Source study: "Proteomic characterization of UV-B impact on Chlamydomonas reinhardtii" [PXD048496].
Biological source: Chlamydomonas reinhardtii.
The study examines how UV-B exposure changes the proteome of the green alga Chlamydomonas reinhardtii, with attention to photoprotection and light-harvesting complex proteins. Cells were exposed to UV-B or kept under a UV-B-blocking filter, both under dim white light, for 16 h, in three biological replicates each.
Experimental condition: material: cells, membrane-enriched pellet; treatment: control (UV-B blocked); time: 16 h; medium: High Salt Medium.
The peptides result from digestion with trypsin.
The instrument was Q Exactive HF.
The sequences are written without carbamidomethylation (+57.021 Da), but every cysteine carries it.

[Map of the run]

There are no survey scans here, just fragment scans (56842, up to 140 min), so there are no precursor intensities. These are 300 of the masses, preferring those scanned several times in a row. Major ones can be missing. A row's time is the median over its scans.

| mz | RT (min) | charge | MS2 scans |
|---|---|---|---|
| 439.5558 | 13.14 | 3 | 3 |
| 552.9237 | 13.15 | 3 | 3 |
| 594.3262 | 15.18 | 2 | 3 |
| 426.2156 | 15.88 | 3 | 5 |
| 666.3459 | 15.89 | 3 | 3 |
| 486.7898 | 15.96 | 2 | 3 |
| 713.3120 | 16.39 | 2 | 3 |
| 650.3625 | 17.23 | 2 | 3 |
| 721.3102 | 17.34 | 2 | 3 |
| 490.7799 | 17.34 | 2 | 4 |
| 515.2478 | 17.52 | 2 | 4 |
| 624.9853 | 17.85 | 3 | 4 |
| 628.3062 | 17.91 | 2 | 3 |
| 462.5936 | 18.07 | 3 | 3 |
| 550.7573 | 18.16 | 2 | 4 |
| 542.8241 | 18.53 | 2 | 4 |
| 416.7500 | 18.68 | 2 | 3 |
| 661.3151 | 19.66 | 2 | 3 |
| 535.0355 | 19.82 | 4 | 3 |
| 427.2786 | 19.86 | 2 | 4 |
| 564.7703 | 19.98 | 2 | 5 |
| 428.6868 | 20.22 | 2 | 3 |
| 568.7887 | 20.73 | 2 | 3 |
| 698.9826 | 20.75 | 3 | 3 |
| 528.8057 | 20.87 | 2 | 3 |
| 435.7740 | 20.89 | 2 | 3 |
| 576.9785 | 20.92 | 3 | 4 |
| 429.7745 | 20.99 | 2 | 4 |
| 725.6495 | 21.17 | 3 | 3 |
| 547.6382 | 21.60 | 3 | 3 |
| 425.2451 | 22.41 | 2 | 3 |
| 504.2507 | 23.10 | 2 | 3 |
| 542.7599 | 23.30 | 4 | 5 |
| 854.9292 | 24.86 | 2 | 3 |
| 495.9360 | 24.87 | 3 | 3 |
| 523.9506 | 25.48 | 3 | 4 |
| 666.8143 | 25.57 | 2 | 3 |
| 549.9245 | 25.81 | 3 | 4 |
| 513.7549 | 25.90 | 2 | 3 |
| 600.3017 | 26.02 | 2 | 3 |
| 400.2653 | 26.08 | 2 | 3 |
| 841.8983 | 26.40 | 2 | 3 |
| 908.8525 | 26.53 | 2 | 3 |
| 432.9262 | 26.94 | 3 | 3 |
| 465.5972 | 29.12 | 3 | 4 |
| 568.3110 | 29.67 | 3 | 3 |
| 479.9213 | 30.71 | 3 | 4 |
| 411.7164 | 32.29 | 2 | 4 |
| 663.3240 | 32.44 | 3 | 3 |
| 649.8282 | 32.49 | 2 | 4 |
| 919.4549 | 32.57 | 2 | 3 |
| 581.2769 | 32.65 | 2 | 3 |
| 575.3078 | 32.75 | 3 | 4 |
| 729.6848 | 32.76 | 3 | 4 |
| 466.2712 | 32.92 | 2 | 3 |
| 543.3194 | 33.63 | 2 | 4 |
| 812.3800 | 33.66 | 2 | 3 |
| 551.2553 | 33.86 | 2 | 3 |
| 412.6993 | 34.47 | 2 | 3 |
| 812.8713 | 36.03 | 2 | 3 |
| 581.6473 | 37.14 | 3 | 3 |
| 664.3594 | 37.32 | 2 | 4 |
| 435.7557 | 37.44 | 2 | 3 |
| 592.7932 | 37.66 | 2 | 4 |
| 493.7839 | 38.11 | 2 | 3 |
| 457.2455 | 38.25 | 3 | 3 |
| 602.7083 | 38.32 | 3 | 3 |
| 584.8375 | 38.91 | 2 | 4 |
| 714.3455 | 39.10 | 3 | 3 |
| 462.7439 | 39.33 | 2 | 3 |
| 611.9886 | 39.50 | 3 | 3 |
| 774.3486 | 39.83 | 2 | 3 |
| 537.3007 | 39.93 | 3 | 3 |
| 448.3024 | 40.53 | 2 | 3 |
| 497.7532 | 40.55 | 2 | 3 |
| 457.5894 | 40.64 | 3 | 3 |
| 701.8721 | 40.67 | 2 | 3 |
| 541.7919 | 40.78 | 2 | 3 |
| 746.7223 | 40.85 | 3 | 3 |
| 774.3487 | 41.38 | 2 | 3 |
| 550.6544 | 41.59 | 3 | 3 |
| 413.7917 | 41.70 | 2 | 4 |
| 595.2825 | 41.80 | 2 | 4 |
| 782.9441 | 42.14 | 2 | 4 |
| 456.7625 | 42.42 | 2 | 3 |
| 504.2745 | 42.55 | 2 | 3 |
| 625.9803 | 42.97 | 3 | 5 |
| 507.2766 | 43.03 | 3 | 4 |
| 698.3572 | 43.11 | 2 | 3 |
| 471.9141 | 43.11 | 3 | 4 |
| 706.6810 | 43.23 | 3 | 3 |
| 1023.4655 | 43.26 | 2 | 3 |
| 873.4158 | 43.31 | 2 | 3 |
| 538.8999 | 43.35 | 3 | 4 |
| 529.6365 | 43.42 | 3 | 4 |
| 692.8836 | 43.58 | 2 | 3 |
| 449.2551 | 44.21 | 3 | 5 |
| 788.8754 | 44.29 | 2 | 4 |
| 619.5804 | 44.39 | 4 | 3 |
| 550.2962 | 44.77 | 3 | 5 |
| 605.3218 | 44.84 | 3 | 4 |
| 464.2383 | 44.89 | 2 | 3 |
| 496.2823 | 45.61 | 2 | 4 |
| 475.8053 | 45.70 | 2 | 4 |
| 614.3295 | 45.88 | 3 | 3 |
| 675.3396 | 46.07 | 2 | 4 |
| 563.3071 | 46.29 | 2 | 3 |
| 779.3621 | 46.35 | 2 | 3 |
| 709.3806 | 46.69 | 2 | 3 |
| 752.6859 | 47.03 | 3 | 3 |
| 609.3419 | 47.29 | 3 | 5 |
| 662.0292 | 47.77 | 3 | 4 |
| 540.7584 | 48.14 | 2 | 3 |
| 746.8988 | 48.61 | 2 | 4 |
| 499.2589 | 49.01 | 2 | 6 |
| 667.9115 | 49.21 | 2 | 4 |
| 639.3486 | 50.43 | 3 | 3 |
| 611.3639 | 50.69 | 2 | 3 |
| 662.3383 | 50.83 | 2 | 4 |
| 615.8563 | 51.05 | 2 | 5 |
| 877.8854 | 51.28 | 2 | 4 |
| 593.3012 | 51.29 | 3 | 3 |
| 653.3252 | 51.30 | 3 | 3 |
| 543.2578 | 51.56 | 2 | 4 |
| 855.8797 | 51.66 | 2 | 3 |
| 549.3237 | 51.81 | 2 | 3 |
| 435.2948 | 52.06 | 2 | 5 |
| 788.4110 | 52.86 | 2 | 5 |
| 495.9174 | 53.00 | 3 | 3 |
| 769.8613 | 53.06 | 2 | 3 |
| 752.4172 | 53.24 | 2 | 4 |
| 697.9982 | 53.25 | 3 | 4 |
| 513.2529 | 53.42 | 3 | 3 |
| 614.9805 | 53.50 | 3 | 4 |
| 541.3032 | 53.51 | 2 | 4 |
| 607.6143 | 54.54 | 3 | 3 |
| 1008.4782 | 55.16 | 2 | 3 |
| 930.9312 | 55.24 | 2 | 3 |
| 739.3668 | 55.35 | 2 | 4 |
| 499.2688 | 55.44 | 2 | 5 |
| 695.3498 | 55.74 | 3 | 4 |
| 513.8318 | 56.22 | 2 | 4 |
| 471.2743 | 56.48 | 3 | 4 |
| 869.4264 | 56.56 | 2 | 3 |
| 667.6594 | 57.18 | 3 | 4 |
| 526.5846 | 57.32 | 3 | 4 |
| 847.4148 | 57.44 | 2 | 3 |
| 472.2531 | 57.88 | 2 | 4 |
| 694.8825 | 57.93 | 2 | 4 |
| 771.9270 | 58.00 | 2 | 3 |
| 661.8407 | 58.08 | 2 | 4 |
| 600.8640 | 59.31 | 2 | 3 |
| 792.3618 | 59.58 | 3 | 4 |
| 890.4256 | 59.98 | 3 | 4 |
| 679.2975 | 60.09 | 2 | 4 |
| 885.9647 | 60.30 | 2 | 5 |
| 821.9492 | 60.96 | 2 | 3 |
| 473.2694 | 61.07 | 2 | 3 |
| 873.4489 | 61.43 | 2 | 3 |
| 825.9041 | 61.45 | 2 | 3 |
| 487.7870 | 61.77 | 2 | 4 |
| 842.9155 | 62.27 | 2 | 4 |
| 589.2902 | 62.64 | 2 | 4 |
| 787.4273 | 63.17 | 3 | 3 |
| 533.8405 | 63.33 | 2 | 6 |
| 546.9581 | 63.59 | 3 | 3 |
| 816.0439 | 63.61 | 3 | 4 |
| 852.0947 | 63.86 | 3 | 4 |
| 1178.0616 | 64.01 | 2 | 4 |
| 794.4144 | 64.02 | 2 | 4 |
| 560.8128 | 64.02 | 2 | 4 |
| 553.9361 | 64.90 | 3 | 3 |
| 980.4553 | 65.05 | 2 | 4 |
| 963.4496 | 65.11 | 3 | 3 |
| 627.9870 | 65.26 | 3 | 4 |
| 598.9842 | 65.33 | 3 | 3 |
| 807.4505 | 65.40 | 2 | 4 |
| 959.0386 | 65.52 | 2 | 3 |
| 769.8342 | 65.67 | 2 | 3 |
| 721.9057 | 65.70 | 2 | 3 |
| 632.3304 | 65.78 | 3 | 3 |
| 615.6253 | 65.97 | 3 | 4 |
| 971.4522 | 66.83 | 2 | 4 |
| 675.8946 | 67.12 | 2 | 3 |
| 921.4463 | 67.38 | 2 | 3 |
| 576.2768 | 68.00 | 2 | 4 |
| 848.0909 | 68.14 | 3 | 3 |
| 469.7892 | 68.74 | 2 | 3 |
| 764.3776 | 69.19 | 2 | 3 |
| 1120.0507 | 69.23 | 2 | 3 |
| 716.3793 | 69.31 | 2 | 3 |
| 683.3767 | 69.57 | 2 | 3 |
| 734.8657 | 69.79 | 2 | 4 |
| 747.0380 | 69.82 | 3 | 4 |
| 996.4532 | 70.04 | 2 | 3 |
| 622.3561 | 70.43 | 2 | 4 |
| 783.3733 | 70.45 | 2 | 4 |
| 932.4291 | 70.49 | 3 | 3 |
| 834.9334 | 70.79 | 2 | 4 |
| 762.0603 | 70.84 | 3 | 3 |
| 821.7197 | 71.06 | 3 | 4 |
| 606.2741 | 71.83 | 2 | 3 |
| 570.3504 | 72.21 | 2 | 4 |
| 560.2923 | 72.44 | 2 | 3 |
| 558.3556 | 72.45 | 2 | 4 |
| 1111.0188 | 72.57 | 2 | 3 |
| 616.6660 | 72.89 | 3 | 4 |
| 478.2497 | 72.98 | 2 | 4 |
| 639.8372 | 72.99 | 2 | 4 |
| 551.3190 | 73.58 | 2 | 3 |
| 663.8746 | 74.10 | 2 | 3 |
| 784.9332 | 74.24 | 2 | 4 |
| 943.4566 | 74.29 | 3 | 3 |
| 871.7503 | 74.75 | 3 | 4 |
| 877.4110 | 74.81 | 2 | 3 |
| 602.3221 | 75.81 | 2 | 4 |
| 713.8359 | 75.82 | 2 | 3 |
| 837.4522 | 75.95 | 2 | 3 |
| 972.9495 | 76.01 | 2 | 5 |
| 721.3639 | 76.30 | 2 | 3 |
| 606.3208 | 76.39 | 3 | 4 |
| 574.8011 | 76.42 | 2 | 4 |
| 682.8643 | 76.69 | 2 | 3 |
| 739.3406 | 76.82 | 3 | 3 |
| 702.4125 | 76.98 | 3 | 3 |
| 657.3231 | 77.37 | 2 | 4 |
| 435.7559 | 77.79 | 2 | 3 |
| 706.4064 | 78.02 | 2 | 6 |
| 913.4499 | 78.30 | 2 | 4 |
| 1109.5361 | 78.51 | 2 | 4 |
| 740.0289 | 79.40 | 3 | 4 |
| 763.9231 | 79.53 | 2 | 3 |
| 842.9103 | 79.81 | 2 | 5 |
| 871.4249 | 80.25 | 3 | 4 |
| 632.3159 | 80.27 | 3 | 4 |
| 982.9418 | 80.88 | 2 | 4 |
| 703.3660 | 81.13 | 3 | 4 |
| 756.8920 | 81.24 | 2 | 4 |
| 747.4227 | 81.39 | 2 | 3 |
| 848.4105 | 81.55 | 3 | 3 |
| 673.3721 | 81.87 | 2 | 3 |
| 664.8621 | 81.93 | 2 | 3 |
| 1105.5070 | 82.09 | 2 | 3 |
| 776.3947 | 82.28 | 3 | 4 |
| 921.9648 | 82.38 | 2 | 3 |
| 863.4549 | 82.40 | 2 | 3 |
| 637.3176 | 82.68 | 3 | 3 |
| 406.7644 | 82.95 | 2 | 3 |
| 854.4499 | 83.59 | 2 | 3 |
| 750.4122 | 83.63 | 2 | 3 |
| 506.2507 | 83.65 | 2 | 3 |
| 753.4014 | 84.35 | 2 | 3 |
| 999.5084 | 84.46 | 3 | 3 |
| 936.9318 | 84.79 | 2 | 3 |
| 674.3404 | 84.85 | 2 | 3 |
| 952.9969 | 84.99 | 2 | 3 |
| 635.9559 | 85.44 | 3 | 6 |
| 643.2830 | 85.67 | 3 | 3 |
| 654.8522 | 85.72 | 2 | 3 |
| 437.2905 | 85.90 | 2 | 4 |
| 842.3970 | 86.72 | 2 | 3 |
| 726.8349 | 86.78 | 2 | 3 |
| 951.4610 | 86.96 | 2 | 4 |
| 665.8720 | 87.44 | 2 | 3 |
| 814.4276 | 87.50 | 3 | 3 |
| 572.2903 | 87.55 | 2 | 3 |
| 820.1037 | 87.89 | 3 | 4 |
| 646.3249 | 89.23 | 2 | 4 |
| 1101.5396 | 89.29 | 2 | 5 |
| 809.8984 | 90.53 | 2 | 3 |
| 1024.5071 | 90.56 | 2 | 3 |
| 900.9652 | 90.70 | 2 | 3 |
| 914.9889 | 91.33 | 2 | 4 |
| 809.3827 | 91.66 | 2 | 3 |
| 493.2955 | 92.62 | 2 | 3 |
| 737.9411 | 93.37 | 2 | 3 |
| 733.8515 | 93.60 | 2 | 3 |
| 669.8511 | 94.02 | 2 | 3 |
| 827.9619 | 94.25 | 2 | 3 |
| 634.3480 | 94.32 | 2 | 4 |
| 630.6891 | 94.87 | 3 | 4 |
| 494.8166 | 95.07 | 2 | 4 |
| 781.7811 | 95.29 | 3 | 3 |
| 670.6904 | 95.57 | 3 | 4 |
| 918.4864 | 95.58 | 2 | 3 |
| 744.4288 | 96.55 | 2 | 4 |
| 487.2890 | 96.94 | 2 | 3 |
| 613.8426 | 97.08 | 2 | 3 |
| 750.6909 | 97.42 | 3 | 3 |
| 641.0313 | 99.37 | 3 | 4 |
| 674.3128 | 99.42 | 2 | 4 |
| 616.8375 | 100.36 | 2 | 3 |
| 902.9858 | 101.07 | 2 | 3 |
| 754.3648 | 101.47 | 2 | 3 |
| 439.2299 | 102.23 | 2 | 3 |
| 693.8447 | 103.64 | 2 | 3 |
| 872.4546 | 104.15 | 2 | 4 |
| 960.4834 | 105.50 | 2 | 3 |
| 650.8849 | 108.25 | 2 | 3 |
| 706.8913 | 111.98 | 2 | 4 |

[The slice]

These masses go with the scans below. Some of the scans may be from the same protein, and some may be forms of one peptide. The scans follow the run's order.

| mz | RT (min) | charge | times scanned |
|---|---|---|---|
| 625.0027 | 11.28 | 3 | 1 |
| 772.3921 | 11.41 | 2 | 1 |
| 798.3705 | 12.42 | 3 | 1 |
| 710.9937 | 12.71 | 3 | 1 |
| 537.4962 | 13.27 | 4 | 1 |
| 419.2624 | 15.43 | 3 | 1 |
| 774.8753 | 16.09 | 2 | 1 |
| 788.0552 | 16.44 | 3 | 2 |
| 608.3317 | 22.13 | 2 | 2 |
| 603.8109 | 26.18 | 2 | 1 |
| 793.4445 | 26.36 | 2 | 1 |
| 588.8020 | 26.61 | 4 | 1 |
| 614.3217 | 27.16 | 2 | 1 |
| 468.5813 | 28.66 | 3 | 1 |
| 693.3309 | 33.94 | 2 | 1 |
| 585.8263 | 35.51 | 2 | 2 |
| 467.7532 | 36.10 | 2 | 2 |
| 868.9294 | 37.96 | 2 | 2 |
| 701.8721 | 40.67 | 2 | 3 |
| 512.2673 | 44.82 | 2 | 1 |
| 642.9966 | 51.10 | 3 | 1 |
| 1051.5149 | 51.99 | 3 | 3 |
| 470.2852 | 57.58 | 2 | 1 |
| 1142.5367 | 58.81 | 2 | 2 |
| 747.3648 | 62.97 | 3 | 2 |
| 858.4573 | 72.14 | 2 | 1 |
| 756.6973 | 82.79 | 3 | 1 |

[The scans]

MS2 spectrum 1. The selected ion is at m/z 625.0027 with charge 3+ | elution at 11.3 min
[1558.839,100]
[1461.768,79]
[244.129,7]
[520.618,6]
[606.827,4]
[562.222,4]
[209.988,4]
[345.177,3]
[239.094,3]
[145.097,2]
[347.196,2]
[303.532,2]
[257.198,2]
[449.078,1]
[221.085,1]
Peak labels:
m/z 347.196: y3 +AEK
m/z 1461.768: y14
m/z 1558.839: y15 +P
m/z 244.129: b3 +TAA
m/z 145.097: a2
ID: TAAAPPSTSAPRPIHAAEK (60%)

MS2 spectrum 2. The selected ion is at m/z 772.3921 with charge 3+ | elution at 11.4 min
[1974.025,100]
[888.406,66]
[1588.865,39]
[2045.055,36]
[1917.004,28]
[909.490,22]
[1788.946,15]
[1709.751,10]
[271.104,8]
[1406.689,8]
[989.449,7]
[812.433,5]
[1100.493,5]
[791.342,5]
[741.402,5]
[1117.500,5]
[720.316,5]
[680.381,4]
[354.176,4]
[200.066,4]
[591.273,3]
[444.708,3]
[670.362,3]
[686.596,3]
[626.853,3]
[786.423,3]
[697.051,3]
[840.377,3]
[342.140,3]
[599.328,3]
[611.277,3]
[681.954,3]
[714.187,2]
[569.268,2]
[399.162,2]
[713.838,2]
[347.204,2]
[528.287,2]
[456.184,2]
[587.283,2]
Peak labels:
m/z 528.287: y6
m/z 599.328: y7 +A
m/z 670.362: y8 +A
m/z 741.402: y9 +A
m/z 812.433: y10 +A
m/z 909.490: y11 +P
m/z 1588.865: y18
m/z 1788.946: y20 +AE
m/z 1917.004: y22 +GA
m/z 1974.025: y23 +G
m/z 2045.055: y24 +A
m/z 200.066: b3 +[Formyl]-GGG
m/z 271.104: b4 +A
m/z 342.140: b5 +A
m/z 399.162: b6 +G
m/z 456.184: b7 +G
m/z 611.277: b15++
m/z 786.423: y18-NH3++
ID: [Formyl]-GGGAAGGAAEPRPSGGKPAAAAGGAAPR (60%)

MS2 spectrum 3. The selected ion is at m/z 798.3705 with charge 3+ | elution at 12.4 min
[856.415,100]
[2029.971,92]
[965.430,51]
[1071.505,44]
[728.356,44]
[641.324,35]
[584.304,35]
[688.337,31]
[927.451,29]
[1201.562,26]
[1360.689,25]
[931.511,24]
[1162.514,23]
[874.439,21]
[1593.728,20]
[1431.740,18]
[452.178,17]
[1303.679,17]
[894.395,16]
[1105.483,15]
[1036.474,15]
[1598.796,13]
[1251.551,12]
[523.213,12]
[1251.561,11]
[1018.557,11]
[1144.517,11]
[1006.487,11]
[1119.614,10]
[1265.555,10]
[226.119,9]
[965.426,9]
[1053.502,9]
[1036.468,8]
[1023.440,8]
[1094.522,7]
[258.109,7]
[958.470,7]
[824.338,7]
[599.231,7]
Peak labels:
m/z 584.304: y6
m/z 641.324: y7 +G
m/z 728.356: y8 +S
m/z 856.415: y10 +GA
m/z 927.451: y11 +A
m/z 1071.505: y13 +GS
m/z 452.178: b5
m/z 523.213: b6 +A
m/z 894.395: b10
m/z 965.430: b11 +A
m/z 1036.468: b12 +A
m/z 1251.561: b15 +SGA
m/z 1053.502: y13-H2O
m/z 1105.483: b13-H2O
m/z 1162.514: b14-H2O
m/z 258.109: internal-AAD
ID: [Gln->pyro-Glu]-QPADGAADKGAASGAAGSAGASGPPDGAK (90%)

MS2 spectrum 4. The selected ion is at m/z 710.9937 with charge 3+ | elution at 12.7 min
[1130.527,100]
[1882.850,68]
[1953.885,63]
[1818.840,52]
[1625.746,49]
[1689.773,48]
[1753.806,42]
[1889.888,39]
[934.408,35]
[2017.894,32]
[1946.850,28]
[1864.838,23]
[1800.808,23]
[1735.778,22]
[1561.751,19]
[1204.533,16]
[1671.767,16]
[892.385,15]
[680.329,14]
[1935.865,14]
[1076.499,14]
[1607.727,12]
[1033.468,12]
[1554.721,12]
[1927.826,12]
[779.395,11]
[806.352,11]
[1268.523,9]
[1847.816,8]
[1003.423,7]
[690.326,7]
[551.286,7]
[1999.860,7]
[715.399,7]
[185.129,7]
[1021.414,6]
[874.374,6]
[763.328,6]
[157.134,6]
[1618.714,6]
Peak labels:
m/z 551.286: y4
m/z 680.329: y5 +E
m/z 779.395: y6 +V
m/z 1618.714: y12
m/z 1946.850: y15 +EQA
m/z 2017.894: y16 +A
m/z 185.129: b2 +LA
m/z 1076.499: b9
m/z 715.399: y6-CH4SO
m/z 1554.721: y12-CH4SO
m/z 1625.746: y13-CH4SO
m/z 1753.806: y14-CH4SO
m/z 1882.850: y15-CH4SO
m/z 1953.885: y16-CH4SO
m/z 1999.860: y16-H2O
m/z 157.134: a2
ID: LAEQAERYDEM[Oxidation]VEEM[Oxidation]KK (99%)
Apparently also in the isolation window: YKPVQDVADACR, charge 2, m/z 711.35; its peaks: y7 806.352, y8 934.408, y9 1033.468, y10 1130.527

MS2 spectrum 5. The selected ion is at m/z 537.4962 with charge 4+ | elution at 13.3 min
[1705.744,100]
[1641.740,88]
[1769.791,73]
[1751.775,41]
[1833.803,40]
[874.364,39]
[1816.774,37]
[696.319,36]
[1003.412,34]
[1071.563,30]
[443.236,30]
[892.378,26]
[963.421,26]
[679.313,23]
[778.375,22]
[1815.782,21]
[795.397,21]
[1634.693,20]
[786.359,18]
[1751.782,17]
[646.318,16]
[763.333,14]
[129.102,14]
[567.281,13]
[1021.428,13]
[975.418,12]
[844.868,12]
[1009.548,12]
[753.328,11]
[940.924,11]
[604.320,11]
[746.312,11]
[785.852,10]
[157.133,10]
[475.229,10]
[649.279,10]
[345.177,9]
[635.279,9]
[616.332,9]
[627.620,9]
Peak labels:
m/z 567.281: y4
m/z 696.319: y5 +E
m/z 795.397: y6 +V
m/z 753.328: y11++
m/z 1634.693: y12 +E
m/z 1705.744: y13 +A
m/z 1833.803: y14 +Q
m/z 129.102: y1-H2O
m/z 778.375: y6-NH3
m/z 1641.740: y13-CH4SO
m/z 844.868: y13-NH3++
m/z 1815.782: y14-H2O
m/z 1816.774: y14-NH3
m/z 157.133: a2
ID: LAEQAERYDEM[Oxidation]VEEM[Dioxidation]KK (40%)

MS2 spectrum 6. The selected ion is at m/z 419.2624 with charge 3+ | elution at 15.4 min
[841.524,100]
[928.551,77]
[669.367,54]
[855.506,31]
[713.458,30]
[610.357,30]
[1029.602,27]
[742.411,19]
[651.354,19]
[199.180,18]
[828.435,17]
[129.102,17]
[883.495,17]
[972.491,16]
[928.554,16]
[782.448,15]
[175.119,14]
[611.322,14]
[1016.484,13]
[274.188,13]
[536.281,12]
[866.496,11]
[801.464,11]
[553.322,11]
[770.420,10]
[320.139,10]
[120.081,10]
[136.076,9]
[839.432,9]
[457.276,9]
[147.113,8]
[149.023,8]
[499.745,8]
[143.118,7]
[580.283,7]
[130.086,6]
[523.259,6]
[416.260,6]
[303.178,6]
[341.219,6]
Peak labels:
m/z 147.113: y1 +K
m/z 713.458: y6
m/z 841.524: y8 +GA
m/z 928.554: y9 +S
m/z 1029.602: y10 +T
m/z 883.495: b9
m/z 129.102: y1-H2O
m/z 130.086: y1-NH3
m/z 199.180: a2
m/z 855.506: a9
ID: LLTSGASRPLIK (99%)

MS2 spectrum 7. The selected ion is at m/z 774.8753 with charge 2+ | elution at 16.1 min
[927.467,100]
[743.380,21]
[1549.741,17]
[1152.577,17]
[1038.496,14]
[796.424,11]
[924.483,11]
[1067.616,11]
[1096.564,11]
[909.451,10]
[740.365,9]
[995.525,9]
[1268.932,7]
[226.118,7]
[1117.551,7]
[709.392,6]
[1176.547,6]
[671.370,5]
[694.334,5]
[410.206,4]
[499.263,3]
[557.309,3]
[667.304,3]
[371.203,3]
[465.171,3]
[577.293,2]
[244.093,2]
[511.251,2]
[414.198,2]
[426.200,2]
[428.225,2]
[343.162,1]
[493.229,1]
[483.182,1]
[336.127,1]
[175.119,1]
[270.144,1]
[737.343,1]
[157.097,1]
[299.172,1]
Peak labels:
m/z 371.203: y3 +HSK
m/z 428.225: y4 +G
m/z 499.263: y5 +A
m/z 743.380: y7 +PF
m/z 927.467: y9 +PS
m/z 1152.577: y11 +PQ
m/z 909.451: y9-H2O
m/z 1038.496: y10-NH3
m/z 226.118: internal-PQ
m/z 410.206: internal-PSPQ
ID: [Gln->pyro-Glu]-QTPSPQPSPFAGHSK (90%)

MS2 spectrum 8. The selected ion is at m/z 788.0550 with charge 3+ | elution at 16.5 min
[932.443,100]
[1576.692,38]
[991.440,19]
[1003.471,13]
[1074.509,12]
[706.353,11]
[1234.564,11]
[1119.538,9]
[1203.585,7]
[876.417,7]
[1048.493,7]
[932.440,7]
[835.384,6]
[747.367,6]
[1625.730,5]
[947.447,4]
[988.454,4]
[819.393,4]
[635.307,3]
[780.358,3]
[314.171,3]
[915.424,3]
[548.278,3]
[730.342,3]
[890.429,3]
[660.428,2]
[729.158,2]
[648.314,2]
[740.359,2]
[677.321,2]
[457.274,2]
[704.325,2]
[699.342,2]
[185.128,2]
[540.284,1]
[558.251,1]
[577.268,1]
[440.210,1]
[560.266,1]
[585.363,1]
Peak labels:
m/z 548.278: y6
m/z 635.307: y7 +S
m/z 706.353: y8 +A
m/z 835.384: y9 +E
m/z 932.443: y10 +P
m/z 1003.471: y11 +A
m/z 1074.509: y12 +A
m/z 185.128: b2 +AL
m/z 314.171: b3 +E
m/z 915.424: y10-NH3
ID: ALEVGAATSTSTAQAAPEASGATGSR (90%)

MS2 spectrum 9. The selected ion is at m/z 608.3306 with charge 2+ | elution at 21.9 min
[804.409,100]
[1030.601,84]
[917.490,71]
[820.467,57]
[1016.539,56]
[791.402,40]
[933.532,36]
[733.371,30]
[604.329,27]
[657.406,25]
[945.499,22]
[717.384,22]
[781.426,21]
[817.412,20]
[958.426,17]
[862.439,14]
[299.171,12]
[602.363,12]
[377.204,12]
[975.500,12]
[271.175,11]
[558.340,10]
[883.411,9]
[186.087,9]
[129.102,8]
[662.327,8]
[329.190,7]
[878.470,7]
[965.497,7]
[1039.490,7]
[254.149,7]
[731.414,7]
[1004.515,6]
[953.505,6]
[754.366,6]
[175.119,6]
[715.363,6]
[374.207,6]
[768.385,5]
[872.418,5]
Peak labels:
m/z 377.204: y3 +TEK
m/z 604.329: y6 +GGI
m/z 733.371: y7 +E
m/z 804.409: y8 +A
m/z 917.490: y9 +L
m/z 186.087: b3 +GGA
m/z 299.171: b4 +L
m/z 129.102: y1-H2O
m/z 715.363: y7-H2O
m/z 271.175: a4
ID: GGALLAEGGITEK (99%)

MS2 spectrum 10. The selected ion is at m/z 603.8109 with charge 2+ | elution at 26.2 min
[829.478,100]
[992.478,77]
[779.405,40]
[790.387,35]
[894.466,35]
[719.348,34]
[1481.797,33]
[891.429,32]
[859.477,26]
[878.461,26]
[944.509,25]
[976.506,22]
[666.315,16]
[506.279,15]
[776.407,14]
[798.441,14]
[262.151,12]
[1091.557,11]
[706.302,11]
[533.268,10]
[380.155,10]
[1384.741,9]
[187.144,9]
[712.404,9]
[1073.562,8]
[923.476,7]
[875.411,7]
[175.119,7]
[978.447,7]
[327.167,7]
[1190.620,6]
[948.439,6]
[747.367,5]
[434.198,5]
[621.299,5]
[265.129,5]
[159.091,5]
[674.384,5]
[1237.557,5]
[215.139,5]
Peak labels:
m/z 175.119: y1 +R
m/z 262.151: y2 +S
m/z 434.198: y4 +GD
m/z 533.268: y5 +V
m/z 719.348: y6 +W
m/z 790.387: y7 +A
m/z 891.429: y8 +T
m/z 992.478: y9 +T
m/z 215.139: b2 +TL
m/z 187.144: a2
m/z 159.091: imm(W)
ID: TLTTAWVGDSR (99%)

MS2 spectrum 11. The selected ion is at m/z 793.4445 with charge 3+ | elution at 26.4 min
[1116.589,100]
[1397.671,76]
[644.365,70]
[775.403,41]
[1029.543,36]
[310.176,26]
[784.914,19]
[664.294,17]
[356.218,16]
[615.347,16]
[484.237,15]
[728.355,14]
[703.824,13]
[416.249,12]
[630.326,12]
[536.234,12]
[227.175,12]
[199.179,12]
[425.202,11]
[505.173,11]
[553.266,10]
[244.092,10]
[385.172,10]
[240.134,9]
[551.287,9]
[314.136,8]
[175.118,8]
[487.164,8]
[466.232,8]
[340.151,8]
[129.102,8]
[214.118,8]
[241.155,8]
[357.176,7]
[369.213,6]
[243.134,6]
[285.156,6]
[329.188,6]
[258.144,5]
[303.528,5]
Peak labels: nothing assigned
ID: unassigned

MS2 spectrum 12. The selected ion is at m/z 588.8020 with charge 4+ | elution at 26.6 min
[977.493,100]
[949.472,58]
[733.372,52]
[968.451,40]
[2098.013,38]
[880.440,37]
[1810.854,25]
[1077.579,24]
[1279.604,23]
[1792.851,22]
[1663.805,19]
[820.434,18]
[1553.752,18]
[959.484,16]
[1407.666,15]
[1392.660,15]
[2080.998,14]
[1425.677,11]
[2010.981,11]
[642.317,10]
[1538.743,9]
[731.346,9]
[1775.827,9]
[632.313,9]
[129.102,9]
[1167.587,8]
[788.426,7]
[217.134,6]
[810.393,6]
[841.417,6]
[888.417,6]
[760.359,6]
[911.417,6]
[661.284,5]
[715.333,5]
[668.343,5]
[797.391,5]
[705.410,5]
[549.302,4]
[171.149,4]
Peak labels:
m/z 668.343: y5
m/z 797.391: y6 +E
m/z 911.417: y7 +N
m/z 968.451: y8 +G
m/z 1167.587: y10 +AK
m/z 1425.677: y12 +EE
m/z 1553.752: y13 +K
m/z 841.417: y14++ +Q
m/z 1810.854: y15 +E
m/z 2010.981: y17 +SI
m/z 2098.013: y18 +S
m/z 1279.604: y11-NH3
m/z 1407.666: y12-H2O
m/z 1663.805: y14-H2O
m/z 1792.851: y15-H2O
m/z 2080.998: y18-NH3
m/z 1538.743: b14-NH3
ID: [Formyl]-IISSIEQKEEAKGNEEHVQR (85%)

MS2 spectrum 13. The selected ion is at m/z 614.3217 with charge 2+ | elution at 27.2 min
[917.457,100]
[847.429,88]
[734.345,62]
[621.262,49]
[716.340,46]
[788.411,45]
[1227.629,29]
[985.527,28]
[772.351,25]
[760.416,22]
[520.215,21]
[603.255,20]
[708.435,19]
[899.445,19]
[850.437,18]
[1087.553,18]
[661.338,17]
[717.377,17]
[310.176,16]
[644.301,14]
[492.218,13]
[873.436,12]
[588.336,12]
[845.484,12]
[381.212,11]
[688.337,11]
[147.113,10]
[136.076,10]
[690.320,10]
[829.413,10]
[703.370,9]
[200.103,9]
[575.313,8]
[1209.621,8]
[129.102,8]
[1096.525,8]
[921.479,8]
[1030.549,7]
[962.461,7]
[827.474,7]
Peak labels:
m/z 147.113: y1 +K
m/z 310.176: y2 +Y
m/z 381.212: y3 +A
m/z 845.484: y7
m/z 520.215: b5
m/z 621.262: b6 +T
m/z 734.345: b7 +L
m/z 847.429: b8 +L
m/z 129.102: y1-H2O
m/z 827.474: y7-H2O
m/z 603.255: b6-H2O
m/z 716.340: b7-H2O
m/z 829.413: b8-H2O
m/z 492.218: a5
m/z 1227.629: precursor
m/z 136.076: imm(Y)
ID: EAAE[Dehydrated]HTLLAYK (45%); E[Dehydrated]AAEHTLLAYK (45%)

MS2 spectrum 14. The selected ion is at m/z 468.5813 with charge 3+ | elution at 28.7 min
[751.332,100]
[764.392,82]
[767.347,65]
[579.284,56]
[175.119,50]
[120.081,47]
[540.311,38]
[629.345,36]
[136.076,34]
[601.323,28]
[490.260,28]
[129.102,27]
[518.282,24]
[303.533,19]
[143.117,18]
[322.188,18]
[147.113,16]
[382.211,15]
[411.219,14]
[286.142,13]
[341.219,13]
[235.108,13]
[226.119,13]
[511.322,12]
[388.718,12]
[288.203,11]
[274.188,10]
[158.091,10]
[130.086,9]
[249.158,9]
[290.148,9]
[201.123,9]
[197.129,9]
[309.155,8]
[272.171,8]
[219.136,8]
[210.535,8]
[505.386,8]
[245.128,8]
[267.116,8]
Peak labels:
m/z 175.119: y1 +R
m/z 579.284: y4 +FQE
m/z 290.148: y4++
m/z 751.332: y6 +GD
m/z 341.219: b3 +VIQ
m/z 540.311: b5 +QA
m/z 158.091: y1-NH3
m/z 120.081: imm(F)
ID: VIQQALGDFQER (90%)

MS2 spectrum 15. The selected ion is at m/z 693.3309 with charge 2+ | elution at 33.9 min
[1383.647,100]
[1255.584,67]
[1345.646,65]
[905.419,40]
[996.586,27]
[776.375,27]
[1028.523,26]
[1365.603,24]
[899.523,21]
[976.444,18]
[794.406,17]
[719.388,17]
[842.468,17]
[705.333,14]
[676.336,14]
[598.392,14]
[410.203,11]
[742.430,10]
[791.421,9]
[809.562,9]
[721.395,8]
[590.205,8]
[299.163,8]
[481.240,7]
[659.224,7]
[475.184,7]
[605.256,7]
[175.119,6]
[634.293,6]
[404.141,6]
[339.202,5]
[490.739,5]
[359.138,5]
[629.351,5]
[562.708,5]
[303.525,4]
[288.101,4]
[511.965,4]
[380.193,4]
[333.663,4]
Peak labels:
m/z 175.119: y1 +R
m/z 634.293: y5
m/z 705.333: y6 +A
m/z 776.375: y7 +A
m/z 905.419: y8 +E
m/z 976.444: y9 +A
m/z 410.203: b4
m/z 481.240: b5 +A
ID: [Gln->pyro-Glu]-QGLQAEAAAEMQR (99%)

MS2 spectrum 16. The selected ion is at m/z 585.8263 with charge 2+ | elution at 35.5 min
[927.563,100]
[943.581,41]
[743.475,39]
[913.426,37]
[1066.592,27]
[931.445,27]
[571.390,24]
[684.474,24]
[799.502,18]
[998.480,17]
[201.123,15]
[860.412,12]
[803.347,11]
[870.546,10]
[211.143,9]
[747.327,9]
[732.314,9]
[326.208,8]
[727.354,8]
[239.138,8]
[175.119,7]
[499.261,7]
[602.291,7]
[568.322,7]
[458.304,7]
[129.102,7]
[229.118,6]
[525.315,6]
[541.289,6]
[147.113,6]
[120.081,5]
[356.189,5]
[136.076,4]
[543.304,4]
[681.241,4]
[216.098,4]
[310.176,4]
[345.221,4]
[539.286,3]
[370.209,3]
Peak labels:
m/z 175.119: y1 +R
m/z 345.221: y3 +VA
m/z 458.304: y4 +I
m/z 571.390: y5 +L
m/z 684.474: y6 +I
m/z 799.502: y7 +D
m/z 870.546: y8 +A
m/z 927.563: y9 +G
m/z 216.098: a2
ID: NEGADILIVAR (99%)

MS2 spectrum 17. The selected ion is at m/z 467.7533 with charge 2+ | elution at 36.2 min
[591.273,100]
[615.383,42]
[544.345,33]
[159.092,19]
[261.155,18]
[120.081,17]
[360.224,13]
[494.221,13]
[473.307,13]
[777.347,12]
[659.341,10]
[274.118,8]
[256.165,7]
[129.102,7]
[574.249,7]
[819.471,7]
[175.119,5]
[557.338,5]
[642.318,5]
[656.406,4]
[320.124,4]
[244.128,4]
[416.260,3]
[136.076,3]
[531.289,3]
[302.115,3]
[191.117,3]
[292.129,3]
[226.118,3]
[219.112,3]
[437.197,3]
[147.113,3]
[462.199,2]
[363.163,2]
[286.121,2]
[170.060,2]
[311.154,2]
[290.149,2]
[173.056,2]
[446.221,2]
Peak labels:
m/z 147.113: y1 +K
m/z 473.307: y4 +PTK
m/z 544.345: y5 +A
m/z 615.383: y6 +A
m/z 819.471: y8 +GF
m/z 173.056: b2 +DG
m/z 320.124: b3 +F
m/z 462.199: b5 +AA
m/z 129.102: y1-H2O
m/z 302.115: b3-H2O
m/z 292.129: a3
m/z 290.149: internal-FAA
m/z 120.081: imm(F)
ID: DGFAAPTKK (99%)

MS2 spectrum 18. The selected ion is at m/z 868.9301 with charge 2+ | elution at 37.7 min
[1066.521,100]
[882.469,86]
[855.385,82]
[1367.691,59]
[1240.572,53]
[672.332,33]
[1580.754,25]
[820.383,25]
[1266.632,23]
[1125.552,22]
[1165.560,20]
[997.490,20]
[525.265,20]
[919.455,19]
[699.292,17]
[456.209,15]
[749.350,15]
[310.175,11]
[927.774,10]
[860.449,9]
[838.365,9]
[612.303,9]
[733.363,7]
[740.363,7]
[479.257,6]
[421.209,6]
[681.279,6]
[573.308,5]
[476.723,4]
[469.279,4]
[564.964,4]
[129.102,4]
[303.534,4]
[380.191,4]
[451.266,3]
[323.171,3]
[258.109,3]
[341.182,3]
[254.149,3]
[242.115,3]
Peak labels: nothing assigned
ID: unassigned

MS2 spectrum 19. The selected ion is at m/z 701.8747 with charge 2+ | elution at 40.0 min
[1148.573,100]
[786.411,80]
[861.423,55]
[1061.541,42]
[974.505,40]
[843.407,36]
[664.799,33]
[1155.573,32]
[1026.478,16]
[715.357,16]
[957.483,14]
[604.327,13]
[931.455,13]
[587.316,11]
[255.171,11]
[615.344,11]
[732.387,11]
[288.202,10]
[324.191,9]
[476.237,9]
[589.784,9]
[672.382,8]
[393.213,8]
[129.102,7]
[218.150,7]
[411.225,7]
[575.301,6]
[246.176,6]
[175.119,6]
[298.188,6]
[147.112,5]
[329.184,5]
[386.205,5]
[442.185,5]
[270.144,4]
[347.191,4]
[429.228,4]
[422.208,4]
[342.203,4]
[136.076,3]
Compared with scan 12, this peptide measures about 949.44 Da lighter. Shifted by that mass: scan 12's y10 to 218.150 (y2 here), y12 to 476.237 (y4 here), y15 to 861.423 (y7 here), y17 to 1061.541 (y9 here), y18 to 1148.573 (y10 here).
Peak labels:
m/z 147.112: y1 +K
m/z 218.150: y2 +A
m/z 347.191: y3 +E
m/z 476.237: y4 +E
m/z 604.327: y5 +K
m/z 732.387: y6 +Q
m/z 861.423: y7 +E
m/z 974.505: y8 +I
m/z 1061.541: y9 +S
m/z 1148.573: y10 +S
m/z 255.171: b2 +[Formyl]-II
m/z 342.203: b3 +S
m/z 429.228: b4 +S
m/z 129.102: y1-H2O
m/z 329.184: y3-H2O
m/z 715.357: y6-NH3
m/z 843.407: y7-H2O
m/z 422.208: y7-H2O++
m/z 957.483: y8-NH3
m/z 324.191: b3-H2O
m/z 411.225: b4-H2O
ID: [Formyl]-IISSIEQKEEAK (90%)

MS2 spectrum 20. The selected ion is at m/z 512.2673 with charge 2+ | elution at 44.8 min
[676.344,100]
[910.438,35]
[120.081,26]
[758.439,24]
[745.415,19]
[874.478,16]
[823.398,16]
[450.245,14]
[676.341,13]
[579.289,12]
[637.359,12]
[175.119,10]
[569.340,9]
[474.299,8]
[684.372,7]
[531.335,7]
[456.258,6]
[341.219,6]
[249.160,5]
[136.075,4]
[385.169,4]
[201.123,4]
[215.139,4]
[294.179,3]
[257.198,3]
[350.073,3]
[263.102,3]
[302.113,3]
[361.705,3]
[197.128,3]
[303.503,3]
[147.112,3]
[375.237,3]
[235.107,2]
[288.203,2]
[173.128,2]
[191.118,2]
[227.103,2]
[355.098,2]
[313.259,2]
Peak labels:
m/z 175.119: y1 +R
m/z 450.245: y3 +FQ
m/z 579.289: y4 +E
m/z 676.341: y5 +P
m/z 910.438: y7 +SF
m/z 201.123: b2 +LS
m/z 173.128: a2
m/z 120.081: imm(F)
ID: LSFPEFQR (99%)

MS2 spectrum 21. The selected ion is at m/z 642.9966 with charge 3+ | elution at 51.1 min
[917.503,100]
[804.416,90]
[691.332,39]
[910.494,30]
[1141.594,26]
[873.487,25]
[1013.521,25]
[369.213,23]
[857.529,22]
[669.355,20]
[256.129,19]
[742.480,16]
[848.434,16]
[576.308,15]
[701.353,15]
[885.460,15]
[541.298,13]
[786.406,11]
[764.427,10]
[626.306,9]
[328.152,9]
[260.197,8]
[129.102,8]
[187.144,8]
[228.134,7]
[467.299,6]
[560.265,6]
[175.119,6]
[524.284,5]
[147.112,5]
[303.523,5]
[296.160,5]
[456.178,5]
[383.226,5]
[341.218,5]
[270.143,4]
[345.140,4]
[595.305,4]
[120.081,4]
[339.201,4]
Peak labels:
m/z 175.119: y1 +R
m/z 701.353: y6
m/z 885.460: y8 +AL
m/z 1013.521: y9 +Q
m/z 1141.594: y10 +Q
m/z 786.406: b7
m/z 848.434: y15-NH3++
m/z 187.144: a2
m/z 120.081: imm(F)
ID: TLQTNEVQQALNHAGFR (80%)

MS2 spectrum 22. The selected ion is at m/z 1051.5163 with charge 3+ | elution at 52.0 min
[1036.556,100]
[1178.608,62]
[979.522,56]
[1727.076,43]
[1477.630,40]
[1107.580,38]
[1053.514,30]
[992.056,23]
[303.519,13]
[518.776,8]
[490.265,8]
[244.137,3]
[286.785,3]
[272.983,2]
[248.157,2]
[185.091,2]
Peak labels:
m/z 248.157: y2 +TK
m/z 979.522: y10
m/z 490.265: y10++
m/z 518.776: y11++ +G
m/z 1107.580: y12 +A
m/z 1178.608: y13 +A
ID: AAPGFTDVM[Oxidation]GEGGEVQGLELAAGPGGGHVVQTK (60%)

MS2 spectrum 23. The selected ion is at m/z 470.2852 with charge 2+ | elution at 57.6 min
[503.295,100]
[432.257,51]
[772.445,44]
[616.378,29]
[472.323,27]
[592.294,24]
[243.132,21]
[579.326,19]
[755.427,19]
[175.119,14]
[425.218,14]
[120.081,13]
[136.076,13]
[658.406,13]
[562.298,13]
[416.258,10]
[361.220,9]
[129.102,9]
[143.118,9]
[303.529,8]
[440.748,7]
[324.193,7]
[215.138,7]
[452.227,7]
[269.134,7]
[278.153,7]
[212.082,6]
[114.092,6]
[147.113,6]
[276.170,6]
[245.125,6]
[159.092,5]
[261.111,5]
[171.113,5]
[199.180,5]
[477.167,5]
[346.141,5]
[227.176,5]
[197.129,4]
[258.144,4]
Peak labels:
m/z 175.119: y1 +R
m/z 361.220: y3 +VS
m/z 432.257: y4 +A
m/z 503.295: y5 +A
m/z 616.378: y6 +L
m/z 324.193: b3 +[Gln->pyro-Glu]-QVL
m/z 245.125: y2-NH3
m/z 258.144: internal-AVS
ID: [Gln->pyro-Glu]-QVLLAAVSR (99%)

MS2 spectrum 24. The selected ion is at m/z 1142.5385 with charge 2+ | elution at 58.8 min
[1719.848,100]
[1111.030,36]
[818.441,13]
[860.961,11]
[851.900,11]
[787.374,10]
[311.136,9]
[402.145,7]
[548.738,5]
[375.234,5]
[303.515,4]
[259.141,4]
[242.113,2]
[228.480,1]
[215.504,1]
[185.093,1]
Peak labels:
m/z 375.234: y3 +ISR
m/z 818.441: y8
m/z 787.374: y14++
m/z 185.093: b2 +[Formyl]-GV
m/z 242.113: b3 +G
m/z 402.145: b4 +C
ID: [Formyl]-GVGCVPIHNLM[Oxidation]EDAATAEISR (35%)

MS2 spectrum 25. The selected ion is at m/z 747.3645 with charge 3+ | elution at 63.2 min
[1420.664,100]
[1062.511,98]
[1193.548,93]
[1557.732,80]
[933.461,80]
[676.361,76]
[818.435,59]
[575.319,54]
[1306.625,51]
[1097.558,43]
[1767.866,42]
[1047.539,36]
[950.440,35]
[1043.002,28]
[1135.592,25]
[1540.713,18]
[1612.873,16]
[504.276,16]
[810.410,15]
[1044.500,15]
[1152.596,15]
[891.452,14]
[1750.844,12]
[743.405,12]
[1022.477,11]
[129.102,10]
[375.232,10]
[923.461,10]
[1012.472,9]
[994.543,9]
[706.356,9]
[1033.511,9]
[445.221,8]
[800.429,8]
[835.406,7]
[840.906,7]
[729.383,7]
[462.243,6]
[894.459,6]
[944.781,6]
Peak labels:
m/z 375.232: y3 +ISR
m/z 504.276: y4 +E
m/z 575.319: y5 +A
m/z 676.361: y6 +T
m/z 818.435: y8 +AA
m/z 933.461: y9 +D
m/z 1062.511: y10 +E
m/z 1193.548: y11 +M
m/z 1306.625: y12 +L
m/z 1420.664: y13 +N
m/z 1557.732: y14 +H
m/z 1767.866: y16 +PI
m/z 1047.539: b10
m/z 729.383: y7-H2O
m/z 800.429: y8-H2O
m/z 1044.500: y10-H2O
m/z 1540.713: y14-NH3
m/z 1750.844: y16-NH3
m/z 129.102: a2
m/z 462.243: internal-PIHN
ID: GVGCVPIHNLMEDAATAEISR (99%)

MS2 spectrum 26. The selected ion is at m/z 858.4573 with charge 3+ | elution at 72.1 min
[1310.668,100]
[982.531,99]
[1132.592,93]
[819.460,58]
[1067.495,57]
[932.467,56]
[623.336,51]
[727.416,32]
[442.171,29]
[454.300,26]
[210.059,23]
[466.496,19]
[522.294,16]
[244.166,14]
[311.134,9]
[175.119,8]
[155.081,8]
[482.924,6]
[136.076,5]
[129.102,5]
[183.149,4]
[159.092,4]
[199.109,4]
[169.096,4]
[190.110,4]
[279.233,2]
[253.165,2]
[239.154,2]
Peak labels:
m/z 244.166: y2 +PK
m/z 454.300: y4 +PL
m/z 727.416: y6 +SW
m/z 982.531: y9 +PSA
m/z 1310.668: y13
m/z 199.109: b2 +TP
m/z 623.336: b6
m/z 819.460: b8 +PV
m/z 129.102: y1-H2O
m/z 155.081: internal-PG
m/z 522.294: internal-PPVVE
m/z 159.092: imm(W)
ID: TPPVVEPVVVDEPGSSPSASWPLPK selected as M+2 (90%)

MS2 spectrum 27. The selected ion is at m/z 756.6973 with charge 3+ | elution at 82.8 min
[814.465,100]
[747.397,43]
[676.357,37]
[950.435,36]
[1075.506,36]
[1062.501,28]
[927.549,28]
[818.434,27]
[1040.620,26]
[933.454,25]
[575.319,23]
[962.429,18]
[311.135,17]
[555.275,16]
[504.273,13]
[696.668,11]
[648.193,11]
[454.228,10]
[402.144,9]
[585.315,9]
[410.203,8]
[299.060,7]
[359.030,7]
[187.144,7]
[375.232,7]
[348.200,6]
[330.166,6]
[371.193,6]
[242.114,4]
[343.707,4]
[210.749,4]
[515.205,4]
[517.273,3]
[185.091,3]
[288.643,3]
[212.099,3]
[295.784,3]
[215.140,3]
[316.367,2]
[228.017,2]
Compared with scan 25, this peptide measures about 28.00 Da heavier. The peaks in common include that scan's y3, y4, y5, y6, y8, y9 and y10.
Peak labels:
m/z 375.232: y3 +ISR
m/z 504.273: y4 +E
m/z 575.319: y5 +A
m/z 676.357: y6 +T
m/z 747.397: y7 +A
m/z 818.434: y8 +A
m/z 933.454: y9 +D
m/z 1062.501: y10 +E
m/z 185.091: b2 +[Formyl]-GV
m/z 242.114: b3 +G
m/z 402.144: b4 +C
m/z 330.166: y6-NH3++
m/z 348.200: internal-PIH
ID: [Formyl]-GVGCVPIHNLMEDAATAEISR (90%)

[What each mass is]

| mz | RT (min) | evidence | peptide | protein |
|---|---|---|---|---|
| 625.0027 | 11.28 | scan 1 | TAAAPPSTSAPRPIHAAEK (uncertain) | Translation initiation factor eIF2B subunit delta (A0A2K3D5N4), if the peptide is right |
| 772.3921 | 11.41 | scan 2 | [Formyl]-GGGAAGGAAEPRPSGGKPAAAAGGAAPR (uncertain) | Translation initiation factor eIF2B subunit delta (A0A2K3D5N4), if the peptide is right |
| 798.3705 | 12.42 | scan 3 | [Gln->pyro-Glu]-QPADGAADKGAASGAAGSAGASGPPDGAK | Translation initiation factor eIF2B subunit delta (A0A2K3D5N4) |
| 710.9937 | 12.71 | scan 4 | LAEQAERYDEM[Oxidation]VEEM[Oxidation]KK | 14-3-3-like protein (P52908) |
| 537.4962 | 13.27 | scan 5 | LAEQAERYDEM[Oxidation]VEEM[Dioxidation]KK (only a guess) | 14-3-3-like protein (P52908), if the peptide is right |
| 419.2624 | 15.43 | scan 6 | LLTSGASRPLIK | Clathrin adaptor alpha/beta/gamma-adaptin appendage Ig-like subdomain domain-containing protein (A0A2K3D282) |
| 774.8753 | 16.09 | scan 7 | [Gln->pyro-Glu]-QTPSPQPSPFAGHSK | Translation initiation factor eIF2B subunit delta (A0A2K3D5N4) |
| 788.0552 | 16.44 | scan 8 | ALEVGAATSTSTAQAAPEASGATGSR | Translation initiation factor eIF2B subunit delta (A0A2K3D5N4) |
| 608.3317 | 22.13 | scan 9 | GGALLAEGGITEK | MS1 |
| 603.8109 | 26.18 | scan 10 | TLTTAWVGDSR | PPM-type phosphatase domain-containing protein (A8HQG8) |
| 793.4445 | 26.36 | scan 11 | unknown | - |
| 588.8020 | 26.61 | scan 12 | [Formyl]-IISSIEQKEEAKGNEEHVQR | 14-3-3-like protein (P52908) |
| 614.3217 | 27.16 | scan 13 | EAAE[Dehydrated]HTLLAYK (site uncertain) | 14-3-3-like protein (P52908) |
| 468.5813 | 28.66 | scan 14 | VIQQALGDFQER | Uncharacterized protein (A8IYJ5) |
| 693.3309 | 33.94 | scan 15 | [Gln->pyro-Glu]-QGLQAEAAAEMQR | Uncharacterized protein (A0A2K3D3G3) |
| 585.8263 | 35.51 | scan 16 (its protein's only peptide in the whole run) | NEGADILIVAR | Isocitrate lyase (A0A2K3DVM0) (rests on one peptide) |
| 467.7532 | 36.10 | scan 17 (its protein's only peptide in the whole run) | DGFAAPTKK | Ion transport domain-containing protein (A0A2K3D845) (rests on one peptide) |
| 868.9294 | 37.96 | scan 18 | unknown | - |
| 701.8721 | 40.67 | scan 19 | [Formyl]-IISSIEQKEEAK | 14-3-3-like protein (P52908) |
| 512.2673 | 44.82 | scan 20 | LSFPEFQR | EF-hand domain-containing protein (A8IXR0) |
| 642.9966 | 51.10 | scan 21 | TLQTNEVQQALNHAGFR (uncertain) | EF-hand domain-containing protein (A8IXR0), if the peptide is right |
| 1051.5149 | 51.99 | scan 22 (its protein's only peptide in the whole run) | AAPGFTDVM[Oxidation]GEGGEVQGLELAAGPGGGHVVQTK (uncertain) | FAD-dependent oxidoreductase domain-containing protein 1 (A0A2K3DL07), if the peptide is right (rests on one peptide) |
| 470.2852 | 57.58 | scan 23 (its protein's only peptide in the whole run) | [Gln->pyro-Glu]-QVLLAAVSR | DSBA-like thioredoxin domain-containing protein (A0A2K3D5Y7) (rests on one peptide) |
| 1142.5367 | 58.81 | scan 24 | [Formyl]-GVGCVPIHNLM[Oxidation]EDAATAEISR (only a guess) | MS1, if the peptide is right |
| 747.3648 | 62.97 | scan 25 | GVGCVPIHNLMEDAATAEISR | MS1 |
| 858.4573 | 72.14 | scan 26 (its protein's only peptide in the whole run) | TPPVVEPVVVDEPGSSPSASWPLPK selected as M+2 | Isocitrate lyase (A0A2K3DVM0) (rests on one peptide) |
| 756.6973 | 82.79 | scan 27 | [Formyl]-GVGCVPIHNLMEDAATAEISR | MS1 |

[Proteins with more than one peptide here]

- Scans 3, 7 and 8: 3 peptides of Translation initiation factor eIF2B subunit delta (CHLRE_12g558650v5, A0A2K3D5N4). These scans cover residues 67-92 and 151-194 of its 691 residues. Scans 1 and 2 may belong here too.
- Scans 4, 12, 13 and 19: 4 peptides of 14-3-3-like protein (P52908). These scans cover residues 14-30, 65-84 and 146-156 of its 259 residues. Scan 5 may belong here too.
- Scans 9, 25 and 27: 2 peptides of Malate synthase (MS1, Q6X898). These scans cover residues 410-422 and 441-461 of its 546 residues. Scan 24 may belong here too.
- Scans 16 and 26: 2 peptides of Isocitrate lyase (CHLRE_03g149250v5, A0A2K3DVM0). These scans cover residues 196-206 and 383-407 of its 542 residues.